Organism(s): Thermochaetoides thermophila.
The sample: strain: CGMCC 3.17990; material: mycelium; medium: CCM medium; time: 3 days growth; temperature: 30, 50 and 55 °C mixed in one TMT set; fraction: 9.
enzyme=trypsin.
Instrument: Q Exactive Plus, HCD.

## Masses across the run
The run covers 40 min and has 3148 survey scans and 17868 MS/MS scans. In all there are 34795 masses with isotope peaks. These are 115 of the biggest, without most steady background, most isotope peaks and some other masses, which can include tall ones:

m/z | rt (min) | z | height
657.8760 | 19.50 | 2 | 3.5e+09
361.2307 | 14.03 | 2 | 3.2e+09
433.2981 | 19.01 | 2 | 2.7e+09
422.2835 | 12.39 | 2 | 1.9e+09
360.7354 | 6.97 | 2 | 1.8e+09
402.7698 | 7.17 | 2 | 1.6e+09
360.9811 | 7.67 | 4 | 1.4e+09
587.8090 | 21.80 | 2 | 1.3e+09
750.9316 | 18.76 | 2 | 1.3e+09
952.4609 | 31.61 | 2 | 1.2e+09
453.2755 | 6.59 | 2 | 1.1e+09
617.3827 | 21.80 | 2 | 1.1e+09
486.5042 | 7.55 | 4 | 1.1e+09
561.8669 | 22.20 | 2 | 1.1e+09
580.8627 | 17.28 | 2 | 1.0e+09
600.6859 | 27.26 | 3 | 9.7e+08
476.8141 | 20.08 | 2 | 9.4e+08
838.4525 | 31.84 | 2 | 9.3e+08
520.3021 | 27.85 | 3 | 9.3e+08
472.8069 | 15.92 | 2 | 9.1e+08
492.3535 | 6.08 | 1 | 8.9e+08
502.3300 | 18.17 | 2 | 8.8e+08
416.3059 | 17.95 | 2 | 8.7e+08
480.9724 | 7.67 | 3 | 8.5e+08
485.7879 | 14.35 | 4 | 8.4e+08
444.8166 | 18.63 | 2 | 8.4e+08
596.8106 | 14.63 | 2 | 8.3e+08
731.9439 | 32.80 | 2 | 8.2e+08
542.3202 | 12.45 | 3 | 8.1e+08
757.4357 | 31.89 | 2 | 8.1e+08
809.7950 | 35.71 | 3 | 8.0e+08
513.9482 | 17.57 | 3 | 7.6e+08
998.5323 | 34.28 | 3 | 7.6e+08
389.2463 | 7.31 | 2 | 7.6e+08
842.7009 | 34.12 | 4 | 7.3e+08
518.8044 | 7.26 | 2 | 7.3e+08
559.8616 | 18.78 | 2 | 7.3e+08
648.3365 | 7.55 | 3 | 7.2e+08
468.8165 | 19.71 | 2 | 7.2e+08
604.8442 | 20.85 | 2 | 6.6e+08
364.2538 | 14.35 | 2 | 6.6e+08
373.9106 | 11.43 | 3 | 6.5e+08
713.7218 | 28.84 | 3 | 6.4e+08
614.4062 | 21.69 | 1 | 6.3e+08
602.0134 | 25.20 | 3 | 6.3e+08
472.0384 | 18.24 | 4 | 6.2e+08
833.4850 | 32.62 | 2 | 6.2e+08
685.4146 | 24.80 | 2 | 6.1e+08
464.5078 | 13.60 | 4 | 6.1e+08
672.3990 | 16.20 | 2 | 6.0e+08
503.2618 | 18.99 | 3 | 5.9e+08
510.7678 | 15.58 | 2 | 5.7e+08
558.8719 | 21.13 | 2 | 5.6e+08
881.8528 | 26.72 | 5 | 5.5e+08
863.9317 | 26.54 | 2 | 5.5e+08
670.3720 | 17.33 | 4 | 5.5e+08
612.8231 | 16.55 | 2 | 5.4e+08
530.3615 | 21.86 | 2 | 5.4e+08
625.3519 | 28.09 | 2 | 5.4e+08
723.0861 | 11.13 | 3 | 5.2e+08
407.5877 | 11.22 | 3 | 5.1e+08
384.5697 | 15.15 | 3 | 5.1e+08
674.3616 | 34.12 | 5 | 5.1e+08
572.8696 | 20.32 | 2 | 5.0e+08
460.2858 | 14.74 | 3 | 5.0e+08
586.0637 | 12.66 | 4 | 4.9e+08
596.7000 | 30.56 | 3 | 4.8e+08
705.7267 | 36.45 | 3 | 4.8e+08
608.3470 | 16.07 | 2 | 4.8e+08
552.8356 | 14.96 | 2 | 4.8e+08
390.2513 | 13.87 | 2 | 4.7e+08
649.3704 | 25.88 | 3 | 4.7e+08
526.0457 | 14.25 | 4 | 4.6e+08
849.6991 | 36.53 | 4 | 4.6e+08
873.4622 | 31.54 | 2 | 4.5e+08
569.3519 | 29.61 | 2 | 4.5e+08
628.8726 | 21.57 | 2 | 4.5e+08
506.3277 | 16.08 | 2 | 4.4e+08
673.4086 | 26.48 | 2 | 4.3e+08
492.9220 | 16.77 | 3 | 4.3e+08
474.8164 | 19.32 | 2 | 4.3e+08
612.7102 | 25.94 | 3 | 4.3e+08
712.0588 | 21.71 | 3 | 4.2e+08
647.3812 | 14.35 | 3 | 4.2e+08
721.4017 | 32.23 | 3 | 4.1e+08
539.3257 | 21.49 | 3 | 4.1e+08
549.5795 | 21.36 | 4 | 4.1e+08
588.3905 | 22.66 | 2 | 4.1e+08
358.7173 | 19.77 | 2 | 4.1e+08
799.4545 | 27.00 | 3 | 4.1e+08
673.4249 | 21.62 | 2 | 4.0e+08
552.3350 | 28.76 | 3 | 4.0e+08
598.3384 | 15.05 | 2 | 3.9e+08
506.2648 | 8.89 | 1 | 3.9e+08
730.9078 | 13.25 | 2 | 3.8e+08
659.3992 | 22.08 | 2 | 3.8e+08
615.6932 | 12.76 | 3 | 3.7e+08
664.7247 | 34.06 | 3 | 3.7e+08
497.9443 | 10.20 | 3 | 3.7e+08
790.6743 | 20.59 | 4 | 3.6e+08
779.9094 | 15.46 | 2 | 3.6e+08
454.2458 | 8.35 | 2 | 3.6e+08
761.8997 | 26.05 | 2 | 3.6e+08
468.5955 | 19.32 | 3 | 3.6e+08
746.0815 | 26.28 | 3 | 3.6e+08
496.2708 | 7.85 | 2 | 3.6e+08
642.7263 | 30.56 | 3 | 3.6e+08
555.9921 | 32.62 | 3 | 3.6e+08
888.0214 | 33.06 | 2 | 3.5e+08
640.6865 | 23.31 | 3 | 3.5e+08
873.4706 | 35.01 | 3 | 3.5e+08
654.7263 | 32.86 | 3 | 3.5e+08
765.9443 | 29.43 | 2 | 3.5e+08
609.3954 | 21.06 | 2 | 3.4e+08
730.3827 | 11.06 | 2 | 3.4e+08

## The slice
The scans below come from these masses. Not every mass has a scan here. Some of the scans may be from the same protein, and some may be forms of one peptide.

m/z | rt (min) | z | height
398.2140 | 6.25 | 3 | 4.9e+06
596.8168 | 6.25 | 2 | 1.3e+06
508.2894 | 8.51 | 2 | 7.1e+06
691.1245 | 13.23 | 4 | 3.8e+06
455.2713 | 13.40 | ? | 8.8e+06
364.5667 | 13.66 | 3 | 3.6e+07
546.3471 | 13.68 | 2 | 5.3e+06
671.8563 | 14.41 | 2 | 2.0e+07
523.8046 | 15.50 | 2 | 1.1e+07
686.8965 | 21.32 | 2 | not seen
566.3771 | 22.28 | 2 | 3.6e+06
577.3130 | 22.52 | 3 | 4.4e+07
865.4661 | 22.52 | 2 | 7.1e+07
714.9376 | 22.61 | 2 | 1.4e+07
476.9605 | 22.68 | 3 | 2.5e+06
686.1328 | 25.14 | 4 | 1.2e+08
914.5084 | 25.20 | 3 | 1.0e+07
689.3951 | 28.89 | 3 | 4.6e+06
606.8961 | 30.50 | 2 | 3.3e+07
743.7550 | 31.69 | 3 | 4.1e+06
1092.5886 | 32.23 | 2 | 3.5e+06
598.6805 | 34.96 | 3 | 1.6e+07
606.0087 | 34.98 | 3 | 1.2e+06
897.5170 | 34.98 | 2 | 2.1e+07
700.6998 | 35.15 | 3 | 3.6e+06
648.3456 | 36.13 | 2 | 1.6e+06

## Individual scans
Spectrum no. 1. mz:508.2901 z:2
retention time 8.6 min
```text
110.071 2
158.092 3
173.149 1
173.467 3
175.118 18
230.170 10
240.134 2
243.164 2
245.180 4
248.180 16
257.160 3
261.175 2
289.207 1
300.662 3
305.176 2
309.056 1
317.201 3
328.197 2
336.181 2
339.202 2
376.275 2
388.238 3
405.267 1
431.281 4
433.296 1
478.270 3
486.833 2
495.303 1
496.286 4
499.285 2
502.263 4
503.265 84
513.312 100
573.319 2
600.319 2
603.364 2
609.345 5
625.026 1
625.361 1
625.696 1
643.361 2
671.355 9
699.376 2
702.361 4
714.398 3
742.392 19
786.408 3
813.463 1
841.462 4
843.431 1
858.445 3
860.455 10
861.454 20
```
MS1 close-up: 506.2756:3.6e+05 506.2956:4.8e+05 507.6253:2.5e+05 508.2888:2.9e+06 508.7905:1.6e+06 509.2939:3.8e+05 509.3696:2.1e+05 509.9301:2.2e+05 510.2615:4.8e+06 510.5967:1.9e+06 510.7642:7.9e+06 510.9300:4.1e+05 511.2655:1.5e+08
Best hit: (+229.16)-SADPAAVR [99%]
Identified fragments: 158.09 [y1-NH3], 175.12 [y1], 230.17 [cleaved tag], 240.13 [int PAA], 257.16 [y5 2+], 289.21 [a1], 317.20 [b1], 328.20 [y3-NH3], 339.20 [int PAAV], 388.24 [b2], 496.29 [y5-NH3], 499.29 [p-H2O 2+], 503.27 [b3], 513.31 [y5], 600.32 [b4], 643.36 [a5], 671.36 [b5], 699.38 [y7], 714.40 [a6], 742.39 [b6], 813.46 [a7], 841.46 [b7]

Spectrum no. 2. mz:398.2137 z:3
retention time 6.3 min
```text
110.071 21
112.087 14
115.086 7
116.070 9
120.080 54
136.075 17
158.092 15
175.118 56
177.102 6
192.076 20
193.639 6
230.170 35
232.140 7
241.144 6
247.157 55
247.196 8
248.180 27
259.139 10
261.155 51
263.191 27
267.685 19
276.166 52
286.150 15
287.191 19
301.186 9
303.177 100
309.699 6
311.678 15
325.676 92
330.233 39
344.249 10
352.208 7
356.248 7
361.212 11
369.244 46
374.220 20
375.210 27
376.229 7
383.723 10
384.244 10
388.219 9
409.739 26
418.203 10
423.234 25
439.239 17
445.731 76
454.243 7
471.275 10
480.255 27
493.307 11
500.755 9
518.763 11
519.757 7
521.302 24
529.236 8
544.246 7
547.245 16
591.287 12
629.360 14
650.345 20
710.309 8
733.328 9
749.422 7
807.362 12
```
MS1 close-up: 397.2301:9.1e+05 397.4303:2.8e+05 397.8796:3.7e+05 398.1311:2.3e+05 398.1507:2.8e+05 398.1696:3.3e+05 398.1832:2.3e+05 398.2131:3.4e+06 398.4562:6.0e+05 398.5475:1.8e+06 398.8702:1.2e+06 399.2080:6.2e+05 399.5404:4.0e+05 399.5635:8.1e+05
Best hit: (+229.16)-RPYEDQR [99%]
Identified fragments: 112.09 [R-NH3 immonium], 136.08 [Y immonium], 158.09 [y1-NH3], 175.12 [y1], 193.64 [b1 2+], 230.17 [cleaved tag], 286.15 [y2-NH3], 303.18 [y2], 388.22 [b4 2+], 418.20 [y3], 445.73 [b5 2+], 500.76 [b6-H2O 2+], 529.24 [y4-H2O], 547.25 [y4], 629.36 [b3-NH3], 710.31 [y5], 807.36 [y6]

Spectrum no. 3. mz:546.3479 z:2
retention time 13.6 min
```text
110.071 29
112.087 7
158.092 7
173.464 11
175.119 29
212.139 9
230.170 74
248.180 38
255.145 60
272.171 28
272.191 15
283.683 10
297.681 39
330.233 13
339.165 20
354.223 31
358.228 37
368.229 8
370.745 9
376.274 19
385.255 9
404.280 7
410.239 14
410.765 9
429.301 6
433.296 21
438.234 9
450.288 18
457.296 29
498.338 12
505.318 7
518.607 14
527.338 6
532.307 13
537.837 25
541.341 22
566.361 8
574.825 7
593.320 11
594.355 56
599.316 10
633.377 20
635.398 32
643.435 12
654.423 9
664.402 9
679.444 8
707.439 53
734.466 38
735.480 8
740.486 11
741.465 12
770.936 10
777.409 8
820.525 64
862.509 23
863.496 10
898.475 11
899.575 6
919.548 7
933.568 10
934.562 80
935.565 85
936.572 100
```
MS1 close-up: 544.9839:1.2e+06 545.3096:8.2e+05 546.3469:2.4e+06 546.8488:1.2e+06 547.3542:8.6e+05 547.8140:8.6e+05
Best hit: (+229.16)-QVHLLPR [99%]
Identified fragments: 110.07 [H immonium], 112.09 [R-NH3 immonium], 158.09 [y1-NH3], 175.12 [y1], 230.17 [cleaved tag], 255.15 [y2-NH3], 272.17 [y2], 330.23 [a1], 354.22 [b4 2+], 358.23 [b1], 368.23 [y3-NH3], 385.26 [y3], 410.77 [b5 2+], 429.30 [a2], 450.29 [b6-H2O 2+], 457.30 [b2], 498.34 [y4], 537.84 [p-NH3 2+], 566.36 [a3], 594.36 [b3], 635.40 [y5], 679.44 [a4], 707.44 [b4], 734.47 [y6], 820.53 [b5]

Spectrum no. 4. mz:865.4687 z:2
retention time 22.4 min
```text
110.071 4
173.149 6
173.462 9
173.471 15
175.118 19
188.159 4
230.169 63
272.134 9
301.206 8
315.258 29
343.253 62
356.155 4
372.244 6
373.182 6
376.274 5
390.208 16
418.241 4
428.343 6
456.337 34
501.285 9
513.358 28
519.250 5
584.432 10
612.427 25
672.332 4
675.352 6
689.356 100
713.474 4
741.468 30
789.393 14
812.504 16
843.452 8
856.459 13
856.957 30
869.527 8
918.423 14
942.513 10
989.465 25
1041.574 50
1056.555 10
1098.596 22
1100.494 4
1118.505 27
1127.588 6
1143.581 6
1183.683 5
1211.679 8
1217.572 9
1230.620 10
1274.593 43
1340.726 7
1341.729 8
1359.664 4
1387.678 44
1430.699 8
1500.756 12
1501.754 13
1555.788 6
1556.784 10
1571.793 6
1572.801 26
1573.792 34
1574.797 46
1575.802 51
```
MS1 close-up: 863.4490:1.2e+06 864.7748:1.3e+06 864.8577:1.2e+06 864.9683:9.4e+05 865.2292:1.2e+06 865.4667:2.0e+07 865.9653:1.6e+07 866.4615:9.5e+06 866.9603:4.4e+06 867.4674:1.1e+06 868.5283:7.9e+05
Best hit: (+229.16)-LLGVEAGGDGIETNR [99%]
Identified fragments: 175.12 [y1], 230.17 [cleaved tag], 272.13 [y2-NH3], 315.26 [a1], 343.25 [b1], 373.18 [y3-NH3], 390.21 [y3], 428.34 [a2], 456.34 [b2], 513.36 [b3], 519.25 [y4], 584.43 [a4], 612.43 [b4], 672.33 [y6-NH3], 689.36 [y6], 713.47 [a5], 741.47 [b5], 812.50 [b6], 856.46 [p-H2O 2+], 856.96 [p-NH3 2+], 869.53 [b7], 918.42 [y9], 989.47 [y10], 1041.57 [b9], 1098.60 [b10], 1100.49 [y11-H2O], 1118.51 [y11], 1183.68 [a11], 1211.68 [b11], 1217.57 [y12], 1274.59 [y13], 1340.73 [b12], 1341.73 [b12 13C], 1387.68 [y14]
Probably mixed in: (+229.16)-AAESSNPVAAWSGVR, charge 2, m/z 865.96; its peaks: 372.24 [b2], 418.24 [y4], 501.29 [b3], 675.35 [b5], 789.39 [b6], 942.51 [y9], 1056.56 [b9], 1127.59 [b10], 1143.58 [y11], 1230.62 [y12], 1359.66 [y13], 1430.70 [y14], 1556.78 [b14]

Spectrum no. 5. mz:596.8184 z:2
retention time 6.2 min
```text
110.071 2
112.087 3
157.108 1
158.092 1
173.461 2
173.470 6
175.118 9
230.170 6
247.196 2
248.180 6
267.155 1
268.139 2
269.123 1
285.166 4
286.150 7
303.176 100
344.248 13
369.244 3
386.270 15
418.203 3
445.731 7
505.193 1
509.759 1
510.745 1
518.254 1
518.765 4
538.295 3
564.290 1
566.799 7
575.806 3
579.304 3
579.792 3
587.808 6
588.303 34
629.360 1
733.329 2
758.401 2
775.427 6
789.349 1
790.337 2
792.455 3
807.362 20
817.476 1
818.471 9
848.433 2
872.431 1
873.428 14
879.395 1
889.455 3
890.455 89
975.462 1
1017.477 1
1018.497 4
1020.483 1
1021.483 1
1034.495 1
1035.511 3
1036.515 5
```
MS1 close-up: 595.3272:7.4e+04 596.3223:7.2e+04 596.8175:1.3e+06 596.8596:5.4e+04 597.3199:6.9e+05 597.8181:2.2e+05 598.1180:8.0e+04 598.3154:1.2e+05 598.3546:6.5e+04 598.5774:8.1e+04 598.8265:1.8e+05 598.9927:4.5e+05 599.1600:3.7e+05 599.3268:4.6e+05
Same neutral mass as scan 2, at another charge and at about the same time. Recurring here: that scan's b5 2+, y1, y2, y3 and y6.
Best hit: (+229.16)-RPYEDQR [90%]
Identified fragments: 112.09 [R-NH3 immonium], 157.11 [y1-H2O], 158.09 [y1-NH3], 175.12 [y1], 230.17 [cleaved tag], 285.17 [y2-H2O], 286.15 [y2-NH3], 303.18 [y2], 386.27 [b1], 418.20 [y3], 445.73 [b5 2+], 505.19 [int PYED], 509.76 [b6 2+], 587.81 [p-H2O 2+], 588.30 [p-NH3 2+], 629.36 [b3-NH3], 758.40 [b4-NH3], 775.43 [b4], 789.35 [y6-H2O], 790.34 [y6-NH3], 807.36 [y6], 873.43 [b5-NH3], 890.46 [b5]

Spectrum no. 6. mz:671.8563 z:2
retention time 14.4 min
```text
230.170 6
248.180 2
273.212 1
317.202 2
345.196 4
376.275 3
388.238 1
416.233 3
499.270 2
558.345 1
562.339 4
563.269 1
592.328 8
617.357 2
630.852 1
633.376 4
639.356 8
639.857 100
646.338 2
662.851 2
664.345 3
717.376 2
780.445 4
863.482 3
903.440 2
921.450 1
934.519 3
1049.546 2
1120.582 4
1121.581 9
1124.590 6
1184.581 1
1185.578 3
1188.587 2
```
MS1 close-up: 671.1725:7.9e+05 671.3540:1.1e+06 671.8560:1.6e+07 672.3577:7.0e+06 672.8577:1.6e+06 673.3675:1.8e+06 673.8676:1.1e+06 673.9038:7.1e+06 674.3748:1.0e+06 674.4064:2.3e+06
Best hit: (+229.16)-DAM(+15.99)FAGEK(+229.16) [90%]
Identified fragments: 230.17 [cleaved tag], 317.20 [a1], 345.20 [b1], 376.28 [y1], 388.24 [a2], 416.23 [b2], 499.27 [b3-CH4SO], 562.34 [y3], 563.27 [b3], 633.38 [y4], 639.86 [p-CH4SO 2+], 646.34 [b4-CH4SO], 662.85 [p-H2O 2+], 717.38 [b5-CH4SO], 780.45 [y5], 863.48 [y6-CH4SO], 903.44 [b7-CH4SO], 934.52 [y7-CH4SO]

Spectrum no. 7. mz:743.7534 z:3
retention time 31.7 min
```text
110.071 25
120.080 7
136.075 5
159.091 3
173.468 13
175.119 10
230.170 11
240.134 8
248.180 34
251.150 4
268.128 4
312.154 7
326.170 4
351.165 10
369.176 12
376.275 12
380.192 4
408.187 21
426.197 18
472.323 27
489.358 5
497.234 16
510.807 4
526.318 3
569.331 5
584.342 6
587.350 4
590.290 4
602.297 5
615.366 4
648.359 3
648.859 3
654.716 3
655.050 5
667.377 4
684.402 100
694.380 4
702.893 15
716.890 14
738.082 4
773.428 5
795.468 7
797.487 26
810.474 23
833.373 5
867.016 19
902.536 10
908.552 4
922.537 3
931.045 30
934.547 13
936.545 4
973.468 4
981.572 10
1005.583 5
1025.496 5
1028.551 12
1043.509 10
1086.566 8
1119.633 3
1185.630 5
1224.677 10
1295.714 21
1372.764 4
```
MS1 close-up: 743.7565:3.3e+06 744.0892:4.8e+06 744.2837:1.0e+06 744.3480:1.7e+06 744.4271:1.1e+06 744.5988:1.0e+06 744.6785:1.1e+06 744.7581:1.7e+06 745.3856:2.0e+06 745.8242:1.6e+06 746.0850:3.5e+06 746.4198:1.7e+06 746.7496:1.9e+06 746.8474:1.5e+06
Best hit: no peptide assigned

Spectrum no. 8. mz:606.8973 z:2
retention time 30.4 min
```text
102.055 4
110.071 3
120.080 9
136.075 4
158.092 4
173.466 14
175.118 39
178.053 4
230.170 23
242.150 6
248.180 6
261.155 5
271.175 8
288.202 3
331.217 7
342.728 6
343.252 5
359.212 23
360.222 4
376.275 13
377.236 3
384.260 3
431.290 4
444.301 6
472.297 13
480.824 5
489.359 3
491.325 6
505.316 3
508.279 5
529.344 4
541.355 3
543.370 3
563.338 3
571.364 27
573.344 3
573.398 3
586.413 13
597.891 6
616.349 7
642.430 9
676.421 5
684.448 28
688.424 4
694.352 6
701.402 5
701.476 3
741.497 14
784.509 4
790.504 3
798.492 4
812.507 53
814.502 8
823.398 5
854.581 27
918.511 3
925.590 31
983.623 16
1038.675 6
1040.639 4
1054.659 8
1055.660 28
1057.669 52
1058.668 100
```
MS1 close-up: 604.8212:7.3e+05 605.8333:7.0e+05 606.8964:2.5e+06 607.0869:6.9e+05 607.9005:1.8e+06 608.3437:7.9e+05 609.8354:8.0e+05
Best hit: (+229.16)-EIVLQLIR [99%]
Identified fragments: 102.06 [E immonium], 158.09 [y1-NH3], 175.12 [y1], 230.17 [cleaved tag], 242.15 [int LQ], 271.18 [y2-NH3], 288.20 [y2], 331.22 [a1], 359.21 [b1], 384.26 [y3-NH3], 444.30 [a2], 472.30 [b2], 529.34 [y4], 543.37 [a3], 571.36 [b3], 597.89 [p-H2O 2+], 642.43 [y5], 684.45 [b4], 741.50 [y6], 784.51 [a5], 812.51 [b5], 854.58 [y7], 925.59 [b6], 1038.68 [b7]

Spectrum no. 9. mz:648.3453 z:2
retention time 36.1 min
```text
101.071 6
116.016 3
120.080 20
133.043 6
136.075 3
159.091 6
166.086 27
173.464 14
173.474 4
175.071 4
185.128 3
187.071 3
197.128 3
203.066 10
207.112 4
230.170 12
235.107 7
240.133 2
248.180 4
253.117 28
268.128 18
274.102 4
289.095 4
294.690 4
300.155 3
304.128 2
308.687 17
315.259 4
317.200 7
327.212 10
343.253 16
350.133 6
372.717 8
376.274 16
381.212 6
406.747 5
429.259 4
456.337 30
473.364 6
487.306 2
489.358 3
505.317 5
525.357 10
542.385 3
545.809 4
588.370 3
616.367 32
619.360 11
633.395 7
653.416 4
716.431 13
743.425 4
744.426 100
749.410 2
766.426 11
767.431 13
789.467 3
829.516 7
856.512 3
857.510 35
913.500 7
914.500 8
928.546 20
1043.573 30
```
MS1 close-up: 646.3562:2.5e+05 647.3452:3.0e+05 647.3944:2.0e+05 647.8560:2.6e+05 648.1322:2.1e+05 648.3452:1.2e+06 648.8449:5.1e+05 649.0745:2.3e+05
Best hit: (+229.16)-ILC(+57.02)QLADSF [99%]
Identified fragments: 101.07 [Q immonium], 120.08 [F immonium], 133.04 [C(cam) immonium], 166.09 [y1], 175.07 [int DS-CO], 185.13 [int LA], 187.07 [int AD], 203.07 [int DS], 230.17 [cleaved tag], 235.11 [y2-H2O], 253.12 [y2], 274.10 [int ADS], 289.10 [int C(+57.02)Q], 300.16 [int LAD], 315.26 [a1], 343.25 [b1], 350.13 [y3-H2O], 456.34 [b2], 588.37 [a3], 616.37 [b3], 716.43 [a4], 744.43 [b4], 829.52 [a5], 857.51 [b5], 928.55 [b6], 1043.57 [b7]

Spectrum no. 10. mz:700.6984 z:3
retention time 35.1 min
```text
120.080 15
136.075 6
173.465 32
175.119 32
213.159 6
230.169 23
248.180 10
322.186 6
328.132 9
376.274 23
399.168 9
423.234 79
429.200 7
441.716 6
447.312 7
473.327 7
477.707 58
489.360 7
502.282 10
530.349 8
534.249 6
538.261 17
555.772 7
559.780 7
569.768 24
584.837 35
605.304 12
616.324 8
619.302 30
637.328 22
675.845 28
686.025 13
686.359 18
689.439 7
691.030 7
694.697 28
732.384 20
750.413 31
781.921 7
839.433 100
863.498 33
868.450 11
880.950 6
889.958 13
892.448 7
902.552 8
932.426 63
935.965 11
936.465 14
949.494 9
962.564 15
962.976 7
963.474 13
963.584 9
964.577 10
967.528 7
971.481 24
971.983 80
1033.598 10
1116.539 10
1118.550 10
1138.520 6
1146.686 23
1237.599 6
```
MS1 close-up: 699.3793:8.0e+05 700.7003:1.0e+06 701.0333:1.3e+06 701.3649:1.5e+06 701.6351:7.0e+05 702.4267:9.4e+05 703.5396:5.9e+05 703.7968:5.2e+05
Best hit: no reliable match

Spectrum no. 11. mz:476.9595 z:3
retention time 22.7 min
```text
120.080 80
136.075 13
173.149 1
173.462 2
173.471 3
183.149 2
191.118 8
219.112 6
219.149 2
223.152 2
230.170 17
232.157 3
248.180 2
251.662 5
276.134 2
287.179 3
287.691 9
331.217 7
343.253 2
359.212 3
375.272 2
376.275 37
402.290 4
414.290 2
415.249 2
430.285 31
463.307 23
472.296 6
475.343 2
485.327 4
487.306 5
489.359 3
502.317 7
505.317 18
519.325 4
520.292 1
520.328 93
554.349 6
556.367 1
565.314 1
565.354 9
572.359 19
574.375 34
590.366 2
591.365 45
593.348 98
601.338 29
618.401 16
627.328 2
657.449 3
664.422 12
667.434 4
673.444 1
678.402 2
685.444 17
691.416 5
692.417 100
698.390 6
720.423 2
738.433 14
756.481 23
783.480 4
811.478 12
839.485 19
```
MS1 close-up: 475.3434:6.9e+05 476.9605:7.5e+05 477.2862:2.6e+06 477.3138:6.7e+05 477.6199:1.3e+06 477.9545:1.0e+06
Best hit: (+229.16)-EIEPIIEK(+229.16) [99%]
Identified fragments: 230.17 [cleaved tag], 331.22 [a1], 359.21 [b1], 376.28 [y1], 472.30 [b2], 487.31 [y2-H2O], 505.32 [y2], 601.34 [b3], 618.40 [y3], 698.39 [b4], 783.48 [a5], 811.48 [b5]
Probably mixed in: (+229.16)-TVYVFAGSK(+229.16), charge 3, m/z 477.28; its peaks: 430.29 [b2], 463.31 [y2], 520.33 [y3], 591.37 [y4], 593.35 [b3], 692.42 [b4], 738.43 [y5], 839.49 [b5]

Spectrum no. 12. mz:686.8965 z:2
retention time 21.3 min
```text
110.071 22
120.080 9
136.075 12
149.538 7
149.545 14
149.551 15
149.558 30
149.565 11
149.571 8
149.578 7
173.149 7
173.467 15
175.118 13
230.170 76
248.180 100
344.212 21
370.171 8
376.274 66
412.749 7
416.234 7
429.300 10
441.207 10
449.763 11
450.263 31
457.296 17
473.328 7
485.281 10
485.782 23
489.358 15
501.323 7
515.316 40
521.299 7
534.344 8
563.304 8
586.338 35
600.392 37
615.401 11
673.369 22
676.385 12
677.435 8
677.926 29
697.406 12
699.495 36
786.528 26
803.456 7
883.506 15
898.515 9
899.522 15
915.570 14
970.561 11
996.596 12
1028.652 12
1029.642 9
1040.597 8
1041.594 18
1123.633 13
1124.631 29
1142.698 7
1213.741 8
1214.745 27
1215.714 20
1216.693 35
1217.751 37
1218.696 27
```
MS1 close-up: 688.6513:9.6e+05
Best hit: (+229.16)-GEFIYASK(+229.16) [90%]
Identified fragments: 120.08 [F immonium], 136.08 [Y immonium], 230.17 [cleaved tag], 376.27 [y1], 416.23 [b2], 534.34 [y3], 563.30 [b3], 676.39 [b4], 697.41 [y4]
Probably mixed in: (+229.16)-NLESPIIK(+229.16), charge 2, m/z 686.43; its peaks: 457.30 [b2], 489.36 [y2], 586.34 [b3], 673.37 [b4], 699.50 [y4], 786.53 [y5], 883.51 [b6], 915.57 [y6], 996.60 [b7], 1028.65 [y7]

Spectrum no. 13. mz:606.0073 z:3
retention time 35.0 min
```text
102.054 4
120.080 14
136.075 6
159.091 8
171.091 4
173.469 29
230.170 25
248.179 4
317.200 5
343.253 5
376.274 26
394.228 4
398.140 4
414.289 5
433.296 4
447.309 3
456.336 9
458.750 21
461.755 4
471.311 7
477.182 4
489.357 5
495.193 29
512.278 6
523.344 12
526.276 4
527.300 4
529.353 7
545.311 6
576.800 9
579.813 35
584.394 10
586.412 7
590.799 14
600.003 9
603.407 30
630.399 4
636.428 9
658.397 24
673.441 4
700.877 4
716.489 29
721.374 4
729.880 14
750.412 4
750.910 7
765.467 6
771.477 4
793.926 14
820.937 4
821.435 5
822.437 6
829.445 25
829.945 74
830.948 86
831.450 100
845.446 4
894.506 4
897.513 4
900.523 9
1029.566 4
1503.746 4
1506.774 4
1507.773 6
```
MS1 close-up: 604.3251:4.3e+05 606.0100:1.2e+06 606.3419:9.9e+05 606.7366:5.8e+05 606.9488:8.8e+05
Best hit: (+229.16)-SVLELEEEIFK(+229.16), carrying a sodium ion in place of a proton (+21.982 Da) at an undetermined site [90%]
Identified fragments: 102.05 [E immonium], 120.08 [F immonium], 230.17 [cleaved tag], 317.20 [b1], 376.27 [y1], 458.75 [y5 2+], 523.34 [y2], 529.35 [b3], 579.81 [y7 2+], 600.00 [p-H2O 3+], 630.40 [a4], 636.43 [y3], 658.40 [b4], 700.88 [y9 2+], 750.41 [y10 2+], 765.47 [y4], 771.48 [b5], 900.52 [b6]

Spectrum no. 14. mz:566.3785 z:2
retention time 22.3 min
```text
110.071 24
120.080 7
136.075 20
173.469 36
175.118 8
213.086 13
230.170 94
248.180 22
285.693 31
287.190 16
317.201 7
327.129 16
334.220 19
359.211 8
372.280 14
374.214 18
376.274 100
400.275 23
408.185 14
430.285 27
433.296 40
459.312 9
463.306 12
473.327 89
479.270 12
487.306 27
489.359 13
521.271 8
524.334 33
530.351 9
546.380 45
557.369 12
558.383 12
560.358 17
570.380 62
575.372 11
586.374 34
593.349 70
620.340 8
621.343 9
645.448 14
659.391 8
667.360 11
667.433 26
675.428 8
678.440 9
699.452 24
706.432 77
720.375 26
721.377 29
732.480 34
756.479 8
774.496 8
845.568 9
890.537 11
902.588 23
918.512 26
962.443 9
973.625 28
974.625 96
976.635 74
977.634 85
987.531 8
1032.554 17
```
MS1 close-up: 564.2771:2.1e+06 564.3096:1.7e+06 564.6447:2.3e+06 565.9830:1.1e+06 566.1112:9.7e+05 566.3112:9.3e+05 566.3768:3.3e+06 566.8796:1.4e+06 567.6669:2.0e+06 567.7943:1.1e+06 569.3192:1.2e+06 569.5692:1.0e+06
Best hit: (+229.16)-GLSVLGK(+229.16) [99%]
Identified fragments: 230.17 [cleaved tag], 287.19 [b1], 372.28 [a2], 376.27 [y1], 400.28 [b2], 433.30 [y2], 459.31 [a3], 487.31 [b3], 546.38 [y3], 557.37 [p-H2O 2+], 558.38 [a4], 586.37 [b4], 645.45 [y4], 699.45 [b5], 732.48 [y5], 756.48 [b6], 845.57 [y6]

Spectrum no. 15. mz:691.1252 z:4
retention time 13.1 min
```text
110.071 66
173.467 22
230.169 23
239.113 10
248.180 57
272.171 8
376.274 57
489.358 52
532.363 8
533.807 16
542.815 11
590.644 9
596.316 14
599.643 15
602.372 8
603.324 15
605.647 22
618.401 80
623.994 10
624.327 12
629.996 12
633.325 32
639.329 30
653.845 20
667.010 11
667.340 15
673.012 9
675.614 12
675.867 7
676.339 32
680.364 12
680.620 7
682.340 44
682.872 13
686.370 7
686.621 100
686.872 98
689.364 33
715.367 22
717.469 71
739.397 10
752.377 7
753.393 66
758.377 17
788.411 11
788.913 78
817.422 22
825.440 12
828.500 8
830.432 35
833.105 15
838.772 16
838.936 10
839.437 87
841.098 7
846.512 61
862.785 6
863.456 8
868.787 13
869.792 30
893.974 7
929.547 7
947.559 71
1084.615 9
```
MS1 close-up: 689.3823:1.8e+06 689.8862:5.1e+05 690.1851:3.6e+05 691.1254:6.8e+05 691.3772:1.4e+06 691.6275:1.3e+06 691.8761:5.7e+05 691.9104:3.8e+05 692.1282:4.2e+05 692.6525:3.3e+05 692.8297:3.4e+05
Best hit: no peptide assigned

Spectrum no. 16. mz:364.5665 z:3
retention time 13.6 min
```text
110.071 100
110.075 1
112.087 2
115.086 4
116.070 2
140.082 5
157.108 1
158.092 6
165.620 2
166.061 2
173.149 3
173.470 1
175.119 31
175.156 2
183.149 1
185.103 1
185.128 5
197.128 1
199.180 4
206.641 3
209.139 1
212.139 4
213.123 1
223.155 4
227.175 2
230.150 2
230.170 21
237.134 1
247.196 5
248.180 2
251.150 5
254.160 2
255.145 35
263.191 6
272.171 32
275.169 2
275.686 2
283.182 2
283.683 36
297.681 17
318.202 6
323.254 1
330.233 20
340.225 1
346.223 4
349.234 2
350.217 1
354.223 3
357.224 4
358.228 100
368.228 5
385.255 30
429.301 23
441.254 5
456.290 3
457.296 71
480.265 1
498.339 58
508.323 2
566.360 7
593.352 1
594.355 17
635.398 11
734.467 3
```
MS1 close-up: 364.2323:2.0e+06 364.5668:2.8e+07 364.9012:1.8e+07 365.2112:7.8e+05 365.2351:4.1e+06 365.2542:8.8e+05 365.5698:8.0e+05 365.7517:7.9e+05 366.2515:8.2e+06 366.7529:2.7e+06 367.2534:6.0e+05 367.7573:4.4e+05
The same neutral mass as scan 3, at another charge and at about the same time. Shared peaks include that scan's b3, b4 2+, y1, y2, y3, y4, y5 and y6.
Best hit: (+229.16)-QVHLLPR [99%]
Identified fragments: 110.07 [H immonium], 112.09 [R-NH3 immonium], 157.11 [y1-H2O], 158.09 [y1-NH3], 175.12 [y1], 199.18 [int LL-CO], 209.14 [int VH-CO], 223.16 [int HL-CO], 227.18 [int LL], 230.17 [cleaved tag], 237.13 [int VH], 251.15 [int HL], 254.16 [y2-H2O], 255.15 [y2-NH3], 272.17 [y2], 297.68 [b3 2+], 318.20 [y5 2+], 330.23 [a1], 350.22 [int VHL], 354.22 [b4 2+], 358.23 [b1], 368.23 [y3-NH3], 385.26 [y3], 429.30 [a2], 457.30 [b2], 498.34 [y4], 566.36 [a3], 594.36 [b3], 635.40 [y5], 734.47 [y6]

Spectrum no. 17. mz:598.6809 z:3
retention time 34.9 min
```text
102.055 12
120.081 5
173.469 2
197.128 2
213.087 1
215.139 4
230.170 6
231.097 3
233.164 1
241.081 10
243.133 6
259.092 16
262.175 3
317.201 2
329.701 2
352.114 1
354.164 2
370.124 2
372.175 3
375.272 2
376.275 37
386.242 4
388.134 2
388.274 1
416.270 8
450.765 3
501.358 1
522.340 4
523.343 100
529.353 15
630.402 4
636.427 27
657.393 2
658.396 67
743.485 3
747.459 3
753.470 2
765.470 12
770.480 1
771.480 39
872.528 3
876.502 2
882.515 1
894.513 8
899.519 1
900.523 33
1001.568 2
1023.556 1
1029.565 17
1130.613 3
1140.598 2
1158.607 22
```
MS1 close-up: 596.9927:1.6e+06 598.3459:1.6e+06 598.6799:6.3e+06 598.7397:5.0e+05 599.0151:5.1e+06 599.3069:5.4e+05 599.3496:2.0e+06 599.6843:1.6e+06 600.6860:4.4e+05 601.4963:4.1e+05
Compared with scan 13, the neutral mass is about 21.98 Da lighter. Recurring here: scan 13's b3, b4, b5, b6, y1, y2, y3 and y4.
Best hit: (+229.16)-SVLELEEEIFK(+229.16) [99%]
Identified fragments: 102.06 [E immonium], 120.08 [F immonium], 215.14 [int LE-CO], 230.17 [cleaved tag], 231.10 [int EE-CO], 241.08 [int EE-H2O], 243.13 [int LE], 259.09 [int EE], 262.18 [y2 2+], 317.20 [b1], 354.16 [int ELE-H2O], 370.12 [int EEE-H2O], 372.18 [int ELE], 376.28 [y1], 388.13 [int EEE], 388.27 [a2], 416.27 [b2], 501.36 [a3], 523.34 [y2], 529.35 [b3], 630.40 [a4], 636.43 [y3], 658.40 [b4], 743.49 [a5], 747.46 [y4-H2O], 753.47 [b5-H2O], 765.47 [y4], 771.48 [b5], 872.53 [a6], 876.50 [y5-H2O], 882.52 [b6-H2O], 894.51 [y5], 900.52 [b6], 1001.57 [a7], 1023.56 [y6], 1029.57 [b7], 1130.61 [a8], 1140.60 [b8-H2O], 1158.61 [b8]

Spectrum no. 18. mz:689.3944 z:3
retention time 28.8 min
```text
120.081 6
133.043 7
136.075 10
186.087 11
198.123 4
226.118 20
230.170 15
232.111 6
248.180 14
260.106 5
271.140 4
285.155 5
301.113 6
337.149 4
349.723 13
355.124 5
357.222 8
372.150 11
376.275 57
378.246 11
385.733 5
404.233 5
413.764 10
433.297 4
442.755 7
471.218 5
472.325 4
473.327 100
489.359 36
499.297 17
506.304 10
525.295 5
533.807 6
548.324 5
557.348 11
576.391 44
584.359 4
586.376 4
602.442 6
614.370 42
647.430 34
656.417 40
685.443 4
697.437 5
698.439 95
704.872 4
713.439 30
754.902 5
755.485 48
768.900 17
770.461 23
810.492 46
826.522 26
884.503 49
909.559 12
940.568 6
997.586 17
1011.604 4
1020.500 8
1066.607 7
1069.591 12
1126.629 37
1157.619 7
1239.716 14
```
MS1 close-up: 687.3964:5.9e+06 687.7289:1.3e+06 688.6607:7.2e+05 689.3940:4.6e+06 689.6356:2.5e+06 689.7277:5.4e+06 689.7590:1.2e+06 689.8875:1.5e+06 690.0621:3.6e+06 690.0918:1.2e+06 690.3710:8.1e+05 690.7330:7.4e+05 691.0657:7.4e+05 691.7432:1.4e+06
Best hit: (+229.16)-SSPLVGNIC(+57.02)VYASIK(+229.16) [99%]
Identified fragments: 133.04 [C(cam) immonium], 136.08 [Y immonium], 230.17 [cleaved tag], 271.14 [int VGN], 285.16 [int GNI], 376.28 [y1], 404.23 [b2], 489.36 [y2], 576.39 [y3], 586.38 [a4], 614.37 [b4], 647.43 [y4], 685.44 [a5], 713.44 [b5], 770.46 [b6], 810.49 [y5], 884.50 [b7], 909.56 [y6], 997.59 [b8], 1069.59 [y7], 1157.62 [b9]

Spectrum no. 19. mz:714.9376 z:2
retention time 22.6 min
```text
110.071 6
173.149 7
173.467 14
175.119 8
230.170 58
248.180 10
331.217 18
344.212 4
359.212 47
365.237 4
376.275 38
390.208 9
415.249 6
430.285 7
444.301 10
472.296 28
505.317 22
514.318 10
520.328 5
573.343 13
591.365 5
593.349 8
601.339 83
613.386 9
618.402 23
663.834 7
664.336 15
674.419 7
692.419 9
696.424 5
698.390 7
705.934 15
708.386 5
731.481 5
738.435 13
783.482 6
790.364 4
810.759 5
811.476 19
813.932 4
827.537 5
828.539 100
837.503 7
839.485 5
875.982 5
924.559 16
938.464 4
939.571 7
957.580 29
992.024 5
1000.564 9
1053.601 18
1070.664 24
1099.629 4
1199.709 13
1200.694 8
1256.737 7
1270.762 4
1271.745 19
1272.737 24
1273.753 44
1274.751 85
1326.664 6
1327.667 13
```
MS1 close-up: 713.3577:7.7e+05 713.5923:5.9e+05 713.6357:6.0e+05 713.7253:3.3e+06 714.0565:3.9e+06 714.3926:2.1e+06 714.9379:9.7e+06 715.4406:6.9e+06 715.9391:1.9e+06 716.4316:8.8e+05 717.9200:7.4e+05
Same neutral mass as scan 11, in a different charge state and at about the same time. Recurring here: scan 11's b1, b2, b3, b4, b5, y1, y2 and y3.
Best hit: (+229.16)-EIEPIIEK(+229.16) [99%]
Identified fragments: 230.17 [cleaved tag], 331.22 [a1], 359.21 [b1], 376.28 [y1], 444.30 [a2], 472.30 [b2], 505.32 [y2], 573.34 [a3], 601.34 [b3], 618.40 [y3], 698.39 [b4], 705.93 [p-H2O 2+], 731.48 [y4], 783.48 [a5], 811.48 [b5], 828.54 [y5], 924.56 [b6], 939.57 [y6-H2O], 957.58 [y6], 1053.60 [b7], 1070.66 [y7]
Probably mixed in: (+229.16)-TVYVFAGSK(+229.16), charge 2, m/z 715.42; its peaks: 430.29 [b2], 520.33 [y3], 591.37 [y4], 593.35 [b3], 692.42 [b4], 738.44 [y5], 837.50 [y6], 839.49 [b5], 1000.56 [y7], 1099.63 [y8]

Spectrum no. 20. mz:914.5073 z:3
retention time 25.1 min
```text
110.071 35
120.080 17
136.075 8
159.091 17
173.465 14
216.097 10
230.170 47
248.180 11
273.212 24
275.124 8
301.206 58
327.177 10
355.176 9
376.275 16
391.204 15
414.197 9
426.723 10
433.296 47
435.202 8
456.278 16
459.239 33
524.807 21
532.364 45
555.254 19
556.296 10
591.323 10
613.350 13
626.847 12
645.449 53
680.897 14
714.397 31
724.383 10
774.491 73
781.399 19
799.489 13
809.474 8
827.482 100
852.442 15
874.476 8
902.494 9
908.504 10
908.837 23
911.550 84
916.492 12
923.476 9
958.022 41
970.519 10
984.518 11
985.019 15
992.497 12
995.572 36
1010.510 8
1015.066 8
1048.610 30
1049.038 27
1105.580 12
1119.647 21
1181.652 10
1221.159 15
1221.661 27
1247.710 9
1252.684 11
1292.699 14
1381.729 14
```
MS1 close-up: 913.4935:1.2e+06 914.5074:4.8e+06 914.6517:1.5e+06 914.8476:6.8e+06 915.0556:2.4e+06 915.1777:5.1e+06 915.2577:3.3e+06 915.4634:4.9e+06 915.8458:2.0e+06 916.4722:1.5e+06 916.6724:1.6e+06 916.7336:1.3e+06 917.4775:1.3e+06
Best hit: (+229.16)-APTNTLPAWAELQAHHEIVGK(+229.16) [99%]
Identified fragments: 110.07 [H immonium], 159.09 [W immonium], 216.10 [int TN], 230.17 [cleaved tag], 273.21 [a1], 275.12 [int HH], 301.21 [b1], 355.18 [int PAW], 376.28 [y1], 414.20 [int PTNT], 433.30 [y2], 456.28 [y6 2+], 524.81 [y7 2+], 532.36 [y3], 555.25 [int PAWAE], 613.35 [b4], 645.45 [y4], 680.90 [y10 2+], 714.40 [b5], 774.49 [y5], 799.49 [a6], 809.47 [b6-H2O], 827.48 [b6], 908.50 [p-H2O 3+], 908.84 [p-NH3 3+], 911.55 [y6], 958.02 [y15 2+], 984.52 [b16 2+], 985.02 [b16 2+ 13C], 995.57 [b8], 1048.61 [y7], 1049.04 [b17 2+], 1105.58 [b18 2+], 1119.65 [y8], 1181.65 [b9], 1221.16 [y20 2+], 1221.66 [y20 2+ 13C], 1247.71 [y9], 1252.68 [b10], 1381.73 [b11]

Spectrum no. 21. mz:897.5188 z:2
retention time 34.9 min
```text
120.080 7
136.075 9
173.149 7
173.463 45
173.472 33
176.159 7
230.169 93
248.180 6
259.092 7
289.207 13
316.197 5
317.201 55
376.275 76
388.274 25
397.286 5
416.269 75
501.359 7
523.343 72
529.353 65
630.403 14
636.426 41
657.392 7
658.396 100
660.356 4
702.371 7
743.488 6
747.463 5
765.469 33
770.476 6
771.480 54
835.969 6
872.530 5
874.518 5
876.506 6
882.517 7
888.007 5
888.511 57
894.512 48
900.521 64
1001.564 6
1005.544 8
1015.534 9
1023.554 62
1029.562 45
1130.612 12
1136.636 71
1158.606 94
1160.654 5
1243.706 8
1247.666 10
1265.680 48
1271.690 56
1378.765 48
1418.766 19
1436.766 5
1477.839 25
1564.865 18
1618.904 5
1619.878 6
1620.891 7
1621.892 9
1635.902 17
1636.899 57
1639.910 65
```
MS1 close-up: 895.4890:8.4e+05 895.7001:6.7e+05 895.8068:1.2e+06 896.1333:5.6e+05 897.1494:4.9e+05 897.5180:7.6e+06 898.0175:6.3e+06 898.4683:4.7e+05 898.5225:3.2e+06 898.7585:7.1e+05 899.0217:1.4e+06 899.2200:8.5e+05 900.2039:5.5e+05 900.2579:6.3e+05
The same neutral mass as scan 17, in a different charge state and at about the same time. Recurring here: that scan's b7, b8, y1, y2, y3, y4, y5 and y6.
Best hit: (+229.16)-SVLELEEEIFK(+229.16) [99%]
Identified fragments: 120.08 [F immonium], 230.17 [cleaved tag], 259.09 [int EE], 289.21 [a1], 317.20 [b1], 376.28 [y1], 388.27 [a2], 416.27 [b2], 501.36 [a3], 523.34 [y2], 529.35 [b3], 630.40 [a4], 636.43 [y3], 658.40 [b4], 743.49 [a5], 747.46 [y4-H2O], 765.47 [y4], 771.48 [b5], 872.53 [a6], 876.51 [y5-H2O], 882.52 [b6-H2O], 888.51 [p-H2O 2+], 894.51 [y5], 900.52 [b6], 1001.56 [a7], 1005.54 [y6-H2O], 1023.55 [y6], 1029.56 [b7], 1130.61 [a8], 1136.64 [y7], 1158.61 [b8], 1247.67 [y8-H2O], 1265.68 [y8], 1271.69 [b9], 1378.77 [y9], 1418.77 [b10], 1477.84 [y10]

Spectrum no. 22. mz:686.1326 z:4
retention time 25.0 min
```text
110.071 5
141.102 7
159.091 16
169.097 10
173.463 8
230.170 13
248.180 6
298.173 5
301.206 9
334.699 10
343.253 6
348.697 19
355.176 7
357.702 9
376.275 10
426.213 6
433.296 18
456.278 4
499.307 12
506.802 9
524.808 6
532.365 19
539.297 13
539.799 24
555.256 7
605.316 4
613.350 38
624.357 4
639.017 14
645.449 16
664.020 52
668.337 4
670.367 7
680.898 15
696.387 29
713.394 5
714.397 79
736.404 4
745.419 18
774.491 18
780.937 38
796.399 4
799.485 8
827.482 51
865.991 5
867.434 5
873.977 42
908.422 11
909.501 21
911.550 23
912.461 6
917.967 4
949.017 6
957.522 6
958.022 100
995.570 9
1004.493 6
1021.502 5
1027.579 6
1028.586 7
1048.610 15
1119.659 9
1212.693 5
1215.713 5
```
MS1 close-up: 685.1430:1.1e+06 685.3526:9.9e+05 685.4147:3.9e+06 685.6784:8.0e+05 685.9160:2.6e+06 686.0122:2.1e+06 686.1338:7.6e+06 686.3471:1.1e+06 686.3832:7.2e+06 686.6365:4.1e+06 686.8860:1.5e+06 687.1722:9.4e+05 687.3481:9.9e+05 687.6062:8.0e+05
The same neutral mass as scan 20, in a different charge state and at about the same time. The peaks in common include scan 20's y4, y5, y6, y6 2+, y7, y7 2+, y10 2+ and y15 2+.
Best hit: (+229.16)-APTNTLPAWAELQAHHEIVGK(+229.16) [99%]
Identified fragments: 110.07 [H immonium], 141.10 [int PA-CO], 159.09 [W immonium], 169.10 [int PA], 230.17 [cleaved tag], 301.21 [b1], 355.18 [int PAW], 376.28 [y1], 426.21 [int PAWA], 433.30 [y2], 456.28 [y6 2+], 499.31 [b3], 524.81 [y7 2+], 532.37 [y3], 555.26 [int PAWAE], 613.35 [b4], 624.36 [y9 2+], 639.02 [y15 3+], 645.45 [y4], 668.34 [int PAWAEL], 680.90 [y10 2+], 696.39 [b5-H2O], 714.40 [b5], 745.42 [y11 2+], 774.49 [y5], 780.94 [y12 2+], 799.49 [a6], 827.48 [b6], 873.98 [y13 2+], 909.50 [y14 2+], 911.55 [y6], 949.02 [y15-H2O 2+], 958.02 [y15 2+], 995.57 [b8], 1048.61 [y7]

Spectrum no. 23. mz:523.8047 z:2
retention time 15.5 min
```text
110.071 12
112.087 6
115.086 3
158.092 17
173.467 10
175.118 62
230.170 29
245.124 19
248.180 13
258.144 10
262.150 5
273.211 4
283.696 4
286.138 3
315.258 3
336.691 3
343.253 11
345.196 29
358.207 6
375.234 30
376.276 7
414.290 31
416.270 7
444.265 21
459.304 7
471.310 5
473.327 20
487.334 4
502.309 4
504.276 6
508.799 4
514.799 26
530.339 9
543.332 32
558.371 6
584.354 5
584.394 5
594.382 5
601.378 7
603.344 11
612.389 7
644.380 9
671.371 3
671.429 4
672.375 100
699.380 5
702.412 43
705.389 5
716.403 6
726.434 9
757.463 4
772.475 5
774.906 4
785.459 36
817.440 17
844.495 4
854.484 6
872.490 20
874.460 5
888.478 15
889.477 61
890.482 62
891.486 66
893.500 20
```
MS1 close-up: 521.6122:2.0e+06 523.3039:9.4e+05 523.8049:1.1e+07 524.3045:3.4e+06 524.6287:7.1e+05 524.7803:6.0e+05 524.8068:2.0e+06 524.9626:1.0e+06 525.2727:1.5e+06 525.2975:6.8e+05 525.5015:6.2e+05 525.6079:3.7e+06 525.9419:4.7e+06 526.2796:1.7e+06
Best hit: (+229.16)-DVVELSR [99%]
Identified fragments: 112.09 [R-NH3 immonium], 158.09 [y1-NH3], 175.12 [y1], 230.17 [cleaved tag], 245.12 [y2-NH3], 262.15 [y2], 345.20 [b1], 358.21 [y3-NH3], 375.23 [y3], 416.27 [a2], 444.27 [b2], 504.28 [y4], 514.80 [p-H2O 2+], 543.33 [b3], 603.34 [y5], 644.38 [a4], 672.38 [b4], 702.41 [y6], 757.46 [a5], 785.46 [b5], 844.50 [a6], 854.48 [b6-H2O], 872.49 [b6]

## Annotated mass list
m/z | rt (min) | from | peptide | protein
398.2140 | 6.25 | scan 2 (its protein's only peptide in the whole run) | (+229.16)-RPYEDQR | Zn(2)-C6 fungal-type domain-containing protein (G0S0X8) (rests on one peptide)
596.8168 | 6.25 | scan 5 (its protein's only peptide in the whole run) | (+229.16)-RPYEDQR | Zn(2)-C6 fungal-type domain-containing protein (G0S0X8) (rests on one peptide)
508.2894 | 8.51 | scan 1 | (+229.16)-SADPAAVR | Stress-response A/B barrel domain-containing protein (G0SFR9)
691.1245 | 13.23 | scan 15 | not assigned | -
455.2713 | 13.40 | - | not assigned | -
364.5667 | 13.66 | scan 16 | (+229.16)-QVHLLPR | AMP-dependent synthetase/ligase domain-containing protein (G0S3P9)
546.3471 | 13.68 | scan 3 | (+229.16)-QVHLLPR | AMP-dependent synthetase/ligase domain-containing protein (G0S3P9)
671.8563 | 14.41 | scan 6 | (+229.16)-DAM(+15.99)FAGEK(+229.16) | Glucose-6-phosphate isomerase (G0S6P5)
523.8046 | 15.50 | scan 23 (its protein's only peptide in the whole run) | (+229.16)-DVVELSR | Spermatogenesis-associated protein 20-like TRX domain-containing protein (G0S0R5) (rests on one peptide)
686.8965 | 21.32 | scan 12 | (+229.16)-GEFIYASK(+229.16) | Acyltransferase-like protein (G0S4J1)
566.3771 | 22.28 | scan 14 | (+229.16)-GLSVLGK(+229.16) | Acyltransferase-like protein (G0S4J1)
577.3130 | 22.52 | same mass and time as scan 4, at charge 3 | (+229.16)-LLGVEAGGDGIETNR | Tryptophan synthase (G0RYU7)
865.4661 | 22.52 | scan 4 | (+229.16)-LLGVEAGGDGIETNR | Tryptophan synthase (G0RYU7)
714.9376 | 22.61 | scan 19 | (+229.16)-EIEPIIEK(+229.16) | Stress-response A/B barrel domain-containing protein (G0SFR9)
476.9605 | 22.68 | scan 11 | (+229.16)-EIEPIIEK(+229.16) | Stress-response A/B barrel domain-containing protein (G0SFR9)
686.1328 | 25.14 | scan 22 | (+229.16)-APTNTLPAWAELQAHHEIVGK(+229.16) | Glucose-6-phosphate isomerase (G0S6P5)
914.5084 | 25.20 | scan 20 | (+229.16)-APTNTLPAWAELQAHHEIVGK(+229.16) | Glucose-6-phosphate isomerase (G0S6P5)
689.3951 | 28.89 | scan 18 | (+229.16)-SSPLVGNIC(+57.02)VYASIK(+229.16) | AMP-dependent synthetase/ligase domain-containing protein (G0S3P9)
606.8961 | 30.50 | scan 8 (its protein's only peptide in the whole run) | (+229.16)-EIVLQLIR | Uncharacterized protein (G0SDR5) (rests on one peptide)
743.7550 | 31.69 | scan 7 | not assigned | -
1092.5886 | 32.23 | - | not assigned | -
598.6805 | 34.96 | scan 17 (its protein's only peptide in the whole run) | (+229.16)-SVLELEEEIFK(+229.16) | aromatic-amino-acid transaminase (G0SCM0) (rests on one peptide)
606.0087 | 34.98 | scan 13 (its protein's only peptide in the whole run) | (+229.16)-SVLELEEEIFK(+229.16) with a sodium ion in place of a proton (+21.982 Da) (unlocalised) | aromatic-amino-acid transaminase (G0SCM0) (rests on one peptide)
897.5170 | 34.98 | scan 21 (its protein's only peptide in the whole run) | (+229.16)-SVLELEEEIFK(+229.16) | aromatic-amino-acid transaminase (G0SCM0) (rests on one peptide)
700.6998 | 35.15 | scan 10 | not assigned | -
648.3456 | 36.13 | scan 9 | (+229.16)-ILC(+57.02)QLADSF | Tryptophan synthase (G0RYU7)

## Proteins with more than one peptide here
- Scans 1, 11 and 19: 2 peptides of Stress-response A/B barrel domain-containing protein (CTHT_0071890, G0SFR9, Chaetomium thermophilum). These scans cover residues 61-68 and 139-146 of its 157 residues.
- Scans 3, 16 and 18: 2 peptides of AMP-dependent synthetase/ligase domain-containing protein (CTHT_0030170, G0S3P9, Chaetomium thermophilum). These scans cover residues 4-10 and 577-591 of its 694 residues.
- Scans 4 and 9: 2 peptides of Tryptophan synthase (CTHT_0000630, G0RYU7, Chaetomium thermophilum). These scans cover residues 165-173 and 553-567 of its 704 residues.
- Scans 6, 20 and 22: 2 peptides of Glucose-6-phosphate isomerase (CTHT_0035120, G0S6P5, Chaetomium thermophilum). These scans cover residues 2-22 and 90-97 of its 562 residues.
- Scans 12 and 14: 2 peptides of Acyltransferase-like protein (CTHT_0031150, G0S4J1, Chaetomium thermophilum). These scans cover residues 490-496 and 572-579 of its 833 residues.